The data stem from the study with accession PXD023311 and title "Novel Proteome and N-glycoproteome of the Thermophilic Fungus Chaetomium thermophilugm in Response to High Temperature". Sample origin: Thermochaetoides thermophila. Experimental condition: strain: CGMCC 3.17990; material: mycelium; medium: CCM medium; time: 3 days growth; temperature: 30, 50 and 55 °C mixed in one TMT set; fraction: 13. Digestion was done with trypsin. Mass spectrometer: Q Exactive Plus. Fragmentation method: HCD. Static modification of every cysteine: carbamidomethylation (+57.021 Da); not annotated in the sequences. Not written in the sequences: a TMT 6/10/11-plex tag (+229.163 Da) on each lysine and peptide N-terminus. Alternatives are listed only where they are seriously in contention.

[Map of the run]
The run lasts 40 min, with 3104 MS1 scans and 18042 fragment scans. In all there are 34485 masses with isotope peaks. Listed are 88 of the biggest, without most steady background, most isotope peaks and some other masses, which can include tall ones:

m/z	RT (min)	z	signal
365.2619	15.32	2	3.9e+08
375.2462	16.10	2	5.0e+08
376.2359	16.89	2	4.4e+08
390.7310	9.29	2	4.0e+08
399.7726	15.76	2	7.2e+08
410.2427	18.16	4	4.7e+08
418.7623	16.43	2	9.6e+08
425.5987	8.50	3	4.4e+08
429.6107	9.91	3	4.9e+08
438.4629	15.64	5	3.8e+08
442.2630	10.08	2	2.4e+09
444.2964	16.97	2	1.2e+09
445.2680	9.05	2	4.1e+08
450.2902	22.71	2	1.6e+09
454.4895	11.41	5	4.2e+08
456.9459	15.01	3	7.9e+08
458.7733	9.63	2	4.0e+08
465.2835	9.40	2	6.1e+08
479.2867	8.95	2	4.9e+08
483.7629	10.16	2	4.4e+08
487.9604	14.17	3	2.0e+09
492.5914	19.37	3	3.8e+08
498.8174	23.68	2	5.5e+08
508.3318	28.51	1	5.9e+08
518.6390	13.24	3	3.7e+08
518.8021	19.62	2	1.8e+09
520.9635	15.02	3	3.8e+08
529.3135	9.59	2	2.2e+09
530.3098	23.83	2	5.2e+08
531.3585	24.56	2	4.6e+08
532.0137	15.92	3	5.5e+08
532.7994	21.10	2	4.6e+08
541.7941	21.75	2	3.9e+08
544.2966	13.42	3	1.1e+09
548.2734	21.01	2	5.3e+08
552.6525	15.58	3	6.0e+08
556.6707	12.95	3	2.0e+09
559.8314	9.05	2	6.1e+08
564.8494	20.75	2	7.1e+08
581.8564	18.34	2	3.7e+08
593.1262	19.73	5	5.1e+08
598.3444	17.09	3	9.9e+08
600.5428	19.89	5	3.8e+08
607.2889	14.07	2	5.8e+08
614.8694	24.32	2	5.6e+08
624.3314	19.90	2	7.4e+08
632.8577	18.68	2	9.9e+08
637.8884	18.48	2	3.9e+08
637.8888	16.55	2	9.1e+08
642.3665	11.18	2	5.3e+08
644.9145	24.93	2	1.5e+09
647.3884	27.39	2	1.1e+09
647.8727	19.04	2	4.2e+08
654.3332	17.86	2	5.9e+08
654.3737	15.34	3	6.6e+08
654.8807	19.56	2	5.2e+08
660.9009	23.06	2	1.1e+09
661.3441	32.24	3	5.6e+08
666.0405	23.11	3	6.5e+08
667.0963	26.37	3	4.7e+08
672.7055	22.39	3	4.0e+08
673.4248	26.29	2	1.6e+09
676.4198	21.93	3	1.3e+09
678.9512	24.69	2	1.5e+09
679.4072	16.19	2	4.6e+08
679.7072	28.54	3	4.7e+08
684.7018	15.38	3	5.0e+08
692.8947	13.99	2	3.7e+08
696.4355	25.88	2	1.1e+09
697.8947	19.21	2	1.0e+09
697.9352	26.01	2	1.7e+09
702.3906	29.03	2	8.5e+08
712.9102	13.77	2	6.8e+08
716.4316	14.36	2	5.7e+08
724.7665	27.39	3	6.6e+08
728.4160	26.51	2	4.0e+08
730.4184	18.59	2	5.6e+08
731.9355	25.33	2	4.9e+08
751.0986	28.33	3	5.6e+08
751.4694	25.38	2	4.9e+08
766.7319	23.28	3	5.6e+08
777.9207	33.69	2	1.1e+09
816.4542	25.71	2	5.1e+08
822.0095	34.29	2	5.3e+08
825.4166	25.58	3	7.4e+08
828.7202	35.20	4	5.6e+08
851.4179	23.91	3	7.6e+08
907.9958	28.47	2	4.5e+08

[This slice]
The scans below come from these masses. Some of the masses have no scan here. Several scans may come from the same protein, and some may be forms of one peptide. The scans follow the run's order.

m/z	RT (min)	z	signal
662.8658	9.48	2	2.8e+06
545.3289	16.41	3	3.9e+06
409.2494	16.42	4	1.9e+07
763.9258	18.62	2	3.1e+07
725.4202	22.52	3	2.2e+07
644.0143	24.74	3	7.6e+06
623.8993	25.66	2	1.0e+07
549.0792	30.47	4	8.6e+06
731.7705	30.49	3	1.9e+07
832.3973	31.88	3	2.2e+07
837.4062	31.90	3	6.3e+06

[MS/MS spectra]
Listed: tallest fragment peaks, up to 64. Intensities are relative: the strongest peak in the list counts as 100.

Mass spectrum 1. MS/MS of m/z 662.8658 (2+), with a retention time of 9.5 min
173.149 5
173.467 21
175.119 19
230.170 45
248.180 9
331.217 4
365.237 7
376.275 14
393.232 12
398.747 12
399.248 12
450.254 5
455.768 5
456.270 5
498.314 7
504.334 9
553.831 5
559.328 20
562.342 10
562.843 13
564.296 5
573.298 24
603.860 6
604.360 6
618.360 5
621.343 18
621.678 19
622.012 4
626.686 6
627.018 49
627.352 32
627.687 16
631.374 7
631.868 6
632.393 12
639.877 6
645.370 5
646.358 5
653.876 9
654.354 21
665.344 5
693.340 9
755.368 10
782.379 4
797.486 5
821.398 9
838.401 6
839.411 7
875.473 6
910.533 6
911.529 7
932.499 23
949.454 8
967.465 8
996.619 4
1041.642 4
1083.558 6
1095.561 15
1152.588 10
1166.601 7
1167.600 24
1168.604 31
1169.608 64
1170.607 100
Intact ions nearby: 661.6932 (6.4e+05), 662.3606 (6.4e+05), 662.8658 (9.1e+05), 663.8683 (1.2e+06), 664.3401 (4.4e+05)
Potential peptides:
1. YGNEQQK - 0.99
Protein: Dehydrogenase-like protein (CTHT_0028640, G0S7S4, Chaetomium thermophilum)
Peak identities:
- whole tag, 230.170
- y6, 932.499
- parent-NH3²⁺, 654.354
- y1, 376.275
- b1, 393.232
- y3, 632.393
- b5, 821.398
- y2, 504.334
- b4, 693.340
- b6, 949.454
- a1, 365.237
- y5, 875.473
- b3, 564.296
- a4, 665.344
- b2, 450.254

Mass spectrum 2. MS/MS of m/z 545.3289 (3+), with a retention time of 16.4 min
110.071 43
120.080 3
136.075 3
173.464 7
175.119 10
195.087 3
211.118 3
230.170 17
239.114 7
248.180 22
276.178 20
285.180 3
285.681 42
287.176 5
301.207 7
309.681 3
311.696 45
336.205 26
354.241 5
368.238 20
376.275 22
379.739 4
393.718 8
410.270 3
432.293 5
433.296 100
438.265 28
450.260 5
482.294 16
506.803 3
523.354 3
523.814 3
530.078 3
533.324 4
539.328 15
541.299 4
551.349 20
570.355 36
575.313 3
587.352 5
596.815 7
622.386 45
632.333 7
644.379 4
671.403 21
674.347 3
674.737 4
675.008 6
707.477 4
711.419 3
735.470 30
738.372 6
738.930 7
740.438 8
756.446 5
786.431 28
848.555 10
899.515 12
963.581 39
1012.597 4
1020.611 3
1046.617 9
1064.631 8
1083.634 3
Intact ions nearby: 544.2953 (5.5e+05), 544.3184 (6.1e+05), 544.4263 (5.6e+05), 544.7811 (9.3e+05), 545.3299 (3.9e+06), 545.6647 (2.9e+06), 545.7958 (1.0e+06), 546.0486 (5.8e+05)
Potential peptides:
1. AHLALLDTHGK - 0.99
Protein: Pre-mRNA-splicing factor SPF27 (CTHT_0052340, G0SDM8, Chaetomium thermophilum)
Peak identities:
- y2, 433.296
- b4, 622.386
- b4²⁺, 311.696
- imm. H, 110.071
- y3²⁺, 285.681
- b7, 963.581
- y3, 570.355
- b5, 735.470
- y5, 786.431
- b2, 438.265
- y4²⁺, 336.205
- y1, 376.275
- y4, 671.403
- b5²⁺, 368.238
- b3, 551.349
- b3²⁺, 276.178
- whole tag, 230.170
- b7²⁺, 482.294
- parent-H2O³⁺, 539.328
- y6, 899.515
- b6, 848.555
- b8-H2O, 1046.617
- y5²⁺, 393.718
- b8, 1064.631
- b1, 301.207
- int TH, 239.114
- y6²⁺, 450.260
- y7, 1012.597
- a5, 707.477
- b8-H2O²⁺, 523.814
- a3, 523.354
- int HG, 195.087
- int TH-CO, 211.118
- a2, 410.270
- y7²⁺, 506.803
- y8, 1083.634

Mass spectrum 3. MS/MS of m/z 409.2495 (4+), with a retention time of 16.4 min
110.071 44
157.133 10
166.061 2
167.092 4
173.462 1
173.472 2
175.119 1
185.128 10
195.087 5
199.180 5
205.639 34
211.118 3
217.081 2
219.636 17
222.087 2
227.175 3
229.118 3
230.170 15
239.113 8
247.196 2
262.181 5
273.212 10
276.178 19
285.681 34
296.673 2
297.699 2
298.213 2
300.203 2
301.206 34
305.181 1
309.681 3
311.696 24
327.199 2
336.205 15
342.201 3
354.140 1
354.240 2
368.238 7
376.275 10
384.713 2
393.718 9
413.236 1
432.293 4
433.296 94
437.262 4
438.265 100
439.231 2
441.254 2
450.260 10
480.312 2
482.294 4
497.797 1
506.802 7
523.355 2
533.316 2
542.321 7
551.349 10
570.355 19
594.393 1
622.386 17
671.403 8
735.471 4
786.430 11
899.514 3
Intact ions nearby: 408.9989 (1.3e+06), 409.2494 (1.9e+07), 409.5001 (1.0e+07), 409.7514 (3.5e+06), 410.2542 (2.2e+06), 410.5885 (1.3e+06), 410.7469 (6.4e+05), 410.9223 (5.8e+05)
Same neutral mass as scan 2, in a different charge state and at about the same time. The peaks in common include that scan's y3²⁺, y4, y4²⁺, y5, y5²⁺, y6, y6²⁺ and y7²⁺.
Potential peptides:
1. AHLALLDTHGK - 0.99
Protein: Pre-mRNA-splicing factor SPF27 (CTHT_0052340, G0SDM8, Chaetomium thermophilum)
Peak identities:
- b2, 438.265
- y2, 433.296
- imm. H, 110.071
- b1, 301.206
- y3²⁺, 285.681
- b4²⁺, 311.696
- b3²⁺, 276.178
- y3, 570.355
- b4, 622.386
- b2²⁺, 219.636
- whole tag, 230.170
- y4²⁺, 336.205
- y5, 786.430
- y1, 376.275
- int LA-CO, 157.133
- int LA, 185.128
- b3, 551.349
- y6²⁺, 450.260
- a1, 273.212
- y5²⁺, 393.718
- y4, 671.403
- int TH, 239.113
- y8²⁺, 542.321
- y7²⁺, 506.802
- b5²⁺, 368.238
- int HG, 195.087
- int LL-CO, 199.180
- b5, 735.471
- b7²⁺, 482.294
- int HG-CO, 167.092
- int LLD, 342.201
- y6, 899.514
- int TH-CO, 211.118
- int LL, 227.175
- int LD, 229.118
- y4-H2O²⁺, 327.199
- y5-H2O²⁺, 384.713
- a3, 523.355
- y6-H2O²⁺, 441.254
- int LAL, 298.213
- int DT, 217.081
- y8-H2O²⁺, 533.316
- a4, 594.393
- int ALLD, 413.236
- int DTH, 354.140
- y7-H2O²⁺, 497.797

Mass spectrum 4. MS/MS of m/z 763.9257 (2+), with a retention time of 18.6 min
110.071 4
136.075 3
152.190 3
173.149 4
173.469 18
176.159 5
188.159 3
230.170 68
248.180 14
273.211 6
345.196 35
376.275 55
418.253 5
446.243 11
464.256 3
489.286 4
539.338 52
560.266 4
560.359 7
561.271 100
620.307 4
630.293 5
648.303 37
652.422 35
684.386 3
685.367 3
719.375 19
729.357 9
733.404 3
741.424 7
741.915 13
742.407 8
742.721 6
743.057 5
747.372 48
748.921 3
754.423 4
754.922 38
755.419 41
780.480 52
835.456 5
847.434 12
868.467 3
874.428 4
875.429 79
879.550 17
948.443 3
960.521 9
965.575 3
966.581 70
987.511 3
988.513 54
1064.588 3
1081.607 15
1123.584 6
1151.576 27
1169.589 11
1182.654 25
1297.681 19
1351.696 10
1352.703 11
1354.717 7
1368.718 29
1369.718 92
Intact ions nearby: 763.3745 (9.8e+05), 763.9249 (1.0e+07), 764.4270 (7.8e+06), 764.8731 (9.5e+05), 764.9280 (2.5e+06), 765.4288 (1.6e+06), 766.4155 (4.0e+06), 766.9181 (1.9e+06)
Potential peptides:
1. DTDSVQLYK - 0.99
Protein: Exportin-1 C-terminal domain-containing protein (CTHT_0002400, G0RZB7, Chaetomium thermophilum)
Peak identities:
- b3, 561.271
- b6, 875.429
- y6, 966.581
- whole tag, 230.170
- y1, 376.275
- b7, 988.513
- y2, 539.338
- y4, 780.480
- b5, 747.372
- parent-NH3²⁺, 755.419
- parent-H2O²⁺, 754.922
- b4, 648.303
- y3, 652.422
- b1, 345.196
- b8, 1151.576
- y8, 1182.654
- a5, 719.375
- y5, 879.550
- y7, 1081.607
- a6, 847.434
- b2, 446.243
- b5-H2O, 729.357
- a7, 960.521
- a8, 1123.584
- a2, 418.253
- b4-H2O, 630.293
- a4, 620.307
- imm. Y, 136.075
- y7-NH3, 1064.588

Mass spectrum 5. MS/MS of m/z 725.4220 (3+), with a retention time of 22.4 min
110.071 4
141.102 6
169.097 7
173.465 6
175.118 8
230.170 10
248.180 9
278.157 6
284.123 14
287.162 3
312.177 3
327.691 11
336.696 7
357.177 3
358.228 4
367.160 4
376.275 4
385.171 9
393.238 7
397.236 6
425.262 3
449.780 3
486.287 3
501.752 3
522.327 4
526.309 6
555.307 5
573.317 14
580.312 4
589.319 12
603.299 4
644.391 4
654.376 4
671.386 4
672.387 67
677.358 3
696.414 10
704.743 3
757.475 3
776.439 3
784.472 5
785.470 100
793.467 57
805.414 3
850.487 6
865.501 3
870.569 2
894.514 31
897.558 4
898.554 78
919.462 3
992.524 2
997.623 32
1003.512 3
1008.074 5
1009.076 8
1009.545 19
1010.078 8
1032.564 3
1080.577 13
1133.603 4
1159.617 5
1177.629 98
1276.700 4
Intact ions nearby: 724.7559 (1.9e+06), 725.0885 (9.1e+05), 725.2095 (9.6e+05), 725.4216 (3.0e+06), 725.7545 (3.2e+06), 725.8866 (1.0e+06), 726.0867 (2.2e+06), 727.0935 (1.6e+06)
Potential peptides:
1. QQSVILVPADTPGITIHR - 0.99
Protein: Dehydrogenase-like protein (CTHT_0028640, G0S7S4, Chaetomium thermophilum)
Peak identities:
- b5, 785.470
- y11, 1177.629
- b6, 898.554
- b4, 672.387
- y7, 793.467
- b7, 997.623
- y8, 894.514
- y9, 1009.545
- int PAD, 284.123
- b3, 573.317
- y10, 1080.577
- y11²⁺, 589.319
- y6, 696.414
- whole tag, 230.170
- int PADT, 385.171
- y1, 175.118
- int PA, 169.097
- int PA-CO, 141.102
- y7²⁺, 397.236
- y4, 526.309
- b3-H2O, 555.307
- y11-H2O, 1159.617
- a4, 644.391
- y12, 1276.700
- imm. H, 110.071
- y11-H2O²⁺, 580.312
- b4-H2O, 654.376
- b1, 358.228
- y2, 312.177
- b2, 486.287
- y7-NH3, 776.439
- a5, 757.475
- y3, 425.262

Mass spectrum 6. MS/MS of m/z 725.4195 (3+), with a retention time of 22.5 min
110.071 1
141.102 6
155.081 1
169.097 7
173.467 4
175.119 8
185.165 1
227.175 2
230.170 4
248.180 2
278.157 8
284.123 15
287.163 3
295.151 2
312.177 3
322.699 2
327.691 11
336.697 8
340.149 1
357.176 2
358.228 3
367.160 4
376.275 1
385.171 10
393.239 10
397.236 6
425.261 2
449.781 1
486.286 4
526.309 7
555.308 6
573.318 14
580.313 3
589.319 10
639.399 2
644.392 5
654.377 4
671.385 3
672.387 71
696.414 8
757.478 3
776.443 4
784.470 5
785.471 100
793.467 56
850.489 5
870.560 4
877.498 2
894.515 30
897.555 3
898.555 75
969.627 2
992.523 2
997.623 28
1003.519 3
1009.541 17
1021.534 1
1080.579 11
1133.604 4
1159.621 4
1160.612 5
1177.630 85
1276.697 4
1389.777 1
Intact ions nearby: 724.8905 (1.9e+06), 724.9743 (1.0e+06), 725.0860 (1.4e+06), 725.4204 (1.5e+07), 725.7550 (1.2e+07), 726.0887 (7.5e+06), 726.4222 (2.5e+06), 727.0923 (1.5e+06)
The same precursor as scan 5 and at about the same time. The peaks in common include scan 5's y7, y7²⁺, y8, y9, y10, y11, y11²⁺ and y12.
Potential peptides:
1. QQSVILVPADTPGITIHR - 0.99
Protein: Dehydrogenase-like protein (CTHT_0028640, G0S7S4, Chaetomium thermophilum)
Peak identities:
- b5, 785.471
- y11, 1177.630
- b6, 898.555
- b4, 672.387
- y7, 793.467
- y8, 894.515
- b7, 997.623
- y9, 1009.541
- int PAD, 284.123
- b3, 573.318
- y10, 1080.579
- int PADT, 385.171
- y11²⁺, 589.319
- y6, 696.414
- y1, 175.119
- y4, 526.309
- int PA, 169.097
- y7²⁺, 397.236
- int PA-CO, 141.102
- b3-H2O, 555.308
- y11-NH3, 1160.612
- a4, 644.392
- b4-H2O, 654.377
- b2, 486.286
- y11-H2O, 1159.621
- a6, 870.560
- y12, 1276.697
- whole tag, 230.170
- y7-NH3, 776.443
- y11-H2O²⁺, 580.313
- y2, 312.177
- b1, 358.228
- a5, 757.478
- a7, 969.627
- y5, 639.399
- y3, 425.261
- y2-NH3, 295.151
- y9-NH3, 992.523
- int IL, 227.175
- imm. H, 110.071
- int PG, 155.081
- y13, 1389.777

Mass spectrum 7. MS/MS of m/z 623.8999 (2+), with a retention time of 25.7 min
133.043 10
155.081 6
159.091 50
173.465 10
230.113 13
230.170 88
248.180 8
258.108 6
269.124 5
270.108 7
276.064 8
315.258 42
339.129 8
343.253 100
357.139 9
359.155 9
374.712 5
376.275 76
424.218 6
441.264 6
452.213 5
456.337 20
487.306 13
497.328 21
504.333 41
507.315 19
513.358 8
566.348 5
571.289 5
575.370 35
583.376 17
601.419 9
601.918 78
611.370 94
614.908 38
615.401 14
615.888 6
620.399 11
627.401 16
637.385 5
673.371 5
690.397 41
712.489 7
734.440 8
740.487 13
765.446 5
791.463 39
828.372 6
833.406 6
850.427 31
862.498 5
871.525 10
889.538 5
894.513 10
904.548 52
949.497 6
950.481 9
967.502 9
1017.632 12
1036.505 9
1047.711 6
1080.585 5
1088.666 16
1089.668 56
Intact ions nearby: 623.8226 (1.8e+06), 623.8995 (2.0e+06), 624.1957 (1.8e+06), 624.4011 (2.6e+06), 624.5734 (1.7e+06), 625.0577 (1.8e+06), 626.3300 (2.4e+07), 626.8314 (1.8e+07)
Potential peptides:
1. IIGNIMK - 0.99
Protein: Exportin-1 C-terminal domain-containing protein (CTHT_0002400, G0RZB7, Chaetomium thermophilum)
Peak identities:
- b1, 343.253
- whole tag, 230.170
- y1, 376.275
- y6, 904.548
- a1, 315.258
- y5, 791.463
- b2, 456.337
- y2, 507.315
- b4, 627.401
- b5, 740.487
- y3, 620.399
- b6, 871.525
- b3, 513.358
- y4, 734.440
- a5, 712.489

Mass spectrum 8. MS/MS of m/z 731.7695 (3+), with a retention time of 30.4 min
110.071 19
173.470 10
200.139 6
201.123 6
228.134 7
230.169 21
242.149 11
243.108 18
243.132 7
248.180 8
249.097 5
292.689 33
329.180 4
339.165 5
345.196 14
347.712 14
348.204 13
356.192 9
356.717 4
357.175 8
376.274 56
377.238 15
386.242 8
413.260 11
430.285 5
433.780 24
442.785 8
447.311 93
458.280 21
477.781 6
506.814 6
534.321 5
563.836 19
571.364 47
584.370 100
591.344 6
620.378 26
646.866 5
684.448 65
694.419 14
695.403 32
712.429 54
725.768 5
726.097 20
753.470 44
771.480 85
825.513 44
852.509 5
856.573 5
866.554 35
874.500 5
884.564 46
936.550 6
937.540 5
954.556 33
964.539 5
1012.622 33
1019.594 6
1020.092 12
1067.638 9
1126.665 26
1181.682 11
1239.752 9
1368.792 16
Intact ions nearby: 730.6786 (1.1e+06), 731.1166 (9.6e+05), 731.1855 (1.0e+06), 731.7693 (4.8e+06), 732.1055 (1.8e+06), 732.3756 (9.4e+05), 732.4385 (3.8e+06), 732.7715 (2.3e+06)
Potential peptides:
1. DIILSIQNLEIQHAK - 0.99
Protein: Uncharacterized protein (CTHT_0002710, G0RZE8, Chaetomium thermophilum)
Peak identities:
- y3, 584.370
- y2, 447.311
- b5, 771.480
- b4, 684.448
- y1, 376.274
- y4, 712.429
- b3, 571.364
- b6, 884.564
- y5, 825.513
- b5-H2O, 753.470
- b6-H2O, 866.554
- y6, 954.556
- b7, 1012.622
- y3²⁺, 292.689
- y4-NH3, 695.403
- b8, 1126.665
- whole tag, 230.169
- b2, 458.280
- parent-NH3³⁺, 726.097
- imm. H, 110.071
- int QN, 243.108
- b10, 1368.792
- y4-H2O, 694.419
- b1, 345.196
- y4-NH3²⁺, 348.204
- y5²⁺, 413.260
- int IQ, 242.149
- y8, 1181.682
- b9, 1239.752
- int IQN, 356.192
- y7, 1067.638
- int NLE, 357.175
- int NL, 228.134
- int LE, 243.132
- y6-H2O, 936.550
- y8²⁺, 591.344
- y6²⁺, 477.781
- int LS, 201.123
- int NL-CO, 200.139
- parent-H2O³⁺, 725.768
- a2, 430.285
- int NLE-H2O, 339.165
- y7²⁺, 534.321
- y9-NH3²⁺, 646.866
- a6, 856.573
- y4²⁺, 356.717
- int SIQ, 329.180

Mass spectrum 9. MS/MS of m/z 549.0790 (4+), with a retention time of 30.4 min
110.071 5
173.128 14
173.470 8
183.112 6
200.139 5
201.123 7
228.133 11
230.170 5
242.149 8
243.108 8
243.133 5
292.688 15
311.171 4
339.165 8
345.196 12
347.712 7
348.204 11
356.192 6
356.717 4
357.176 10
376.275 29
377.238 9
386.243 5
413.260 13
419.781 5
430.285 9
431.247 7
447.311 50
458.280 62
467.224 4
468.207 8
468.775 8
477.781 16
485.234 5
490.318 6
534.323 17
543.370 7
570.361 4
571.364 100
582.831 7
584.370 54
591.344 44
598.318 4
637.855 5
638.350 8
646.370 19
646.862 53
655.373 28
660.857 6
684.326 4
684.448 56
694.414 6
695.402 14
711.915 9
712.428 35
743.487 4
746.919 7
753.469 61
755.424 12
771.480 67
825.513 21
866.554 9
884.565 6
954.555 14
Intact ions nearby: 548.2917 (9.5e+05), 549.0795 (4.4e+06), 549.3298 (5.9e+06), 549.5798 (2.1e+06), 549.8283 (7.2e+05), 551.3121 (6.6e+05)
The same neutral mass as scan 8, at another charge and at about the same time. Recurring here: that scan's y4, y4²⁺, y5, y5²⁺, y6, y6²⁺, y7²⁺ and y8²⁺.
Potential peptides:
1. DIILSIQNLEIQHAK - 0.99
Protein: Uncharacterized protein (CTHT_0002710, G0RZE8, Chaetomium thermophilum)
Peak identities:
- b3, 571.364
- b5, 771.480
- b2, 458.280
- b5-H2O, 753.469
- b4, 684.448
- y3, 584.370
- y9-NH3²⁺, 646.862
- y2, 447.311
- y8²⁺, 591.344
- y4, 712.428
- y1, 376.275
- y9²⁺, 655.373
- y5, 825.513
- y9-H2O²⁺, 646.370
- y7²⁺, 534.323
- y6²⁺, 477.781
- y3²⁺, 292.688
- y6, 954.555
- int LS-CO, 173.128
- y4-NH3, 695.402
- y5²⁺, 413.260
- y11²⁺, 755.424
- b1, 345.196
- int NL, 228.133
- y4-NH3²⁺, 348.204
- int NLE, 357.176
- y10²⁺, 711.915
- b6-H2O, 866.554
- a2, 430.285
- int NLE-H2O, 339.165
- y6-H2O²⁺, 468.775
- int IQ, 242.149
- int QN, 243.108
- y11-NH3²⁺, 746.919
- y8-NH3²⁺, 582.831
- int LS, 201.123
- a3, 543.370
- int LS-H2O, 183.112
- b6, 884.565
- int IQN, 356.192
- y4-H2O, 694.414
- int LE, 243.133
- whole tag, 230.170
- imm. H, 110.071
- int NL-CO, 200.139
- int QNLE, 485.234
- a5, 743.487
- y4²⁺, 356.717

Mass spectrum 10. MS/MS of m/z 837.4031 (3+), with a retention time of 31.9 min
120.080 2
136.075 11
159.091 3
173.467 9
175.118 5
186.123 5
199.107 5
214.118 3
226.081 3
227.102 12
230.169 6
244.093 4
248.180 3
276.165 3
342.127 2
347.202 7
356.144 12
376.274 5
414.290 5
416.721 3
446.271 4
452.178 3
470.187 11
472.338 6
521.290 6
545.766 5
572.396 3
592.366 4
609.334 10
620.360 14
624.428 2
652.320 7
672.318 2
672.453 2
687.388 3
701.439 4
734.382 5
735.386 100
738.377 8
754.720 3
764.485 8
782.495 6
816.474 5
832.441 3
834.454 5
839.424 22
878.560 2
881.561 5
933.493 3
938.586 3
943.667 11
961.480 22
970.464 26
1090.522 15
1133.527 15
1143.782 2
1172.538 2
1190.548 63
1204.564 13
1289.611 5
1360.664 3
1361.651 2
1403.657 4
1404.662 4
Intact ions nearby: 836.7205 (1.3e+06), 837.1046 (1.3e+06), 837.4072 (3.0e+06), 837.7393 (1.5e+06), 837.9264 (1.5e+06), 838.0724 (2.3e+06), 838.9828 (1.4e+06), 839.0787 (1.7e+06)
Potential peptides:
1. GFSVDPEENVGYM(ox)TEYVATR via the M+1 peak - 0.90
Protein: Mitogen-activated protein kinase (CTHT_0063880, G0SEI6, Chaetomium thermophilum)
Peak identities:
- b5, 735.386
- y7, 839.424
- b7, 961.480
- b8, 1090.522
- b4, 620.360
- b9, 1204.564
- int PE, 227.102
- int PEE, 356.144
- int PEEN, 470.187
- imm. Y, 136.075
- y5, 609.334
- y6, 738.377
- y3, 347.202
- b3, 521.290
- whole tag, 230.169
- int PE-CO, 199.107
- int NV-CO, 186.123
- y1, 175.118
- y4, 446.271
- int EN, 244.093
- a4, 592.366
- b11, 1360.664
- int NV, 214.118
- int EN-H2O, 226.081
- b6, 832.441
- y2, 276.165
- int DPE, 342.127
- imm. F, 120.080

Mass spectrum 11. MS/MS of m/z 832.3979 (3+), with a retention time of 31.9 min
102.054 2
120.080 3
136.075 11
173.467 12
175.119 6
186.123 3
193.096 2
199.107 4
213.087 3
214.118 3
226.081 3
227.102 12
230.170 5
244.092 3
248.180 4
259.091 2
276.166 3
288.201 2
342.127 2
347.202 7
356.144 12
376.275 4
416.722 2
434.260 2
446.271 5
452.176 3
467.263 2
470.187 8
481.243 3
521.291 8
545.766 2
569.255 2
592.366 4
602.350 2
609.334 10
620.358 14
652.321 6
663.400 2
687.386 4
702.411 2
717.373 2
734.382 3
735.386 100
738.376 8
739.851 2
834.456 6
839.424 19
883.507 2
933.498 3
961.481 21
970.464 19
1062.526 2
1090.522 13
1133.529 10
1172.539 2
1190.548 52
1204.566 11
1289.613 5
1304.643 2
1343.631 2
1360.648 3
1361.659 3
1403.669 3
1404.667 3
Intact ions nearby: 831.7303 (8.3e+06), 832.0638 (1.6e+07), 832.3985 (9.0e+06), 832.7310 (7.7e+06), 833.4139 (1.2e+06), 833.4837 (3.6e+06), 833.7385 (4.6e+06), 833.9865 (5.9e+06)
Potential peptides:
1. GFSVDPEENVGYMTEYVATR via the M+2 peak - 0.99
Protein: Mitogen-activated protein kinase (CTHT_0063880, G0SEI6, Chaetomium thermophilum)
Peak identities:
- b5, 735.386
- y10, 1190.548
- b7, 961.481
- y7, 839.424
- y8, 970.464
- b4, 620.358
- b8, 1090.522
- int PEE, 356.144
- int PE, 227.102
- imm. Y, 136.075
- b9, 1204.566
- y9, 1133.529
- y5, 609.334
- int PEEN, 470.187
- b3, 521.291
- y6, 738.376
- y3, 347.202
- y1, 175.119
- whole tag, 230.170
- y4, 446.271
- y11, 1289.613
- int PE-CO, 199.107
- a4, 592.366
- int EN-H2O, 226.081
- imm. F, 120.080
- int EN, 244.092
- b11 M+1, 1361.659
- y2, 276.166
- b11, 1360.648
- int NV, 214.118
- y12 M+1, 1404.667
- int NV-CO, 186.123
- y12, 1403.669
- int DP, 213.087
- y10-H2O, 1172.539
- b2, 434.260
- int PEENV, 569.255
- imm. E, 102.054
- int DPE, 342.127
- a8, 1062.526
- b4-H2O, 602.350
- int EE, 259.091
- b11-NH3, 1343.631
- b5-H2O, 717.373

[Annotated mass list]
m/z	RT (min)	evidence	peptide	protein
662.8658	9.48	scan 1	YGNEQQK	Dehydrogenase-like protein (G0S7S4)
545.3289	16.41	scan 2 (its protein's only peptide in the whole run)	AHLALLDTHGK	Pre-mRNA-splicing factor SPF27 (G0SDM8) (rests on one peptide)
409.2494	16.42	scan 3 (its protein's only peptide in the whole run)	AHLALLDTHGK	Pre-mRNA-splicing factor SPF27 (G0SDM8) (rests on one peptide)
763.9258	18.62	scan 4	DTDSVQLYK	Exportin-1 C-terminal domain-containing protein (G0RZB7)
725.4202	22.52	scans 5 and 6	QQSVILVPADTPGITIHR	Dehydrogenase-like protein (G0S7S4)
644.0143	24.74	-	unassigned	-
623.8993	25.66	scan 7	IIGNIMK	Exportin-1 C-terminal domain-containing protein (G0RZB7)
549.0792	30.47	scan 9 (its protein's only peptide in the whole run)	DIILSIQNLEIQHAK	Uncharacterized protein (G0RZE8) (rests on one peptide)
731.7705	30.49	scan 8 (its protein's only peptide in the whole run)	DIILSIQNLEIQHAK	Uncharacterized protein (G0RZE8) (rests on one peptide)
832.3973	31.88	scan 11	GFSVDPEENVGYMTEYVATR via the M+2 peak	Mitogen-activated protein kinase (G0SEI6)
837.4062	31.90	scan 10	GFSVDPEENVGYM(ox)TEYVATR via the M+1 peak	Mitogen-activated protein kinase (G0SEI6)

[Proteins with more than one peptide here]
- Scans 1, 5 and 6: 2 peptides of Dehydrogenase-like protein (CTHT_0028640, G0S7S4, Chaetomium thermophilum). These scans cover residues 123-129 and 207-224 of its 454 residues.
- Scans 4 and 7: 2 peptides of Exportin-1 C-terminal domain-containing protein (CTHT_0002400, G0RZB7, Chaetomium thermophilum). These scans cover residues 410-418 and 650-656 of its 1043 residues.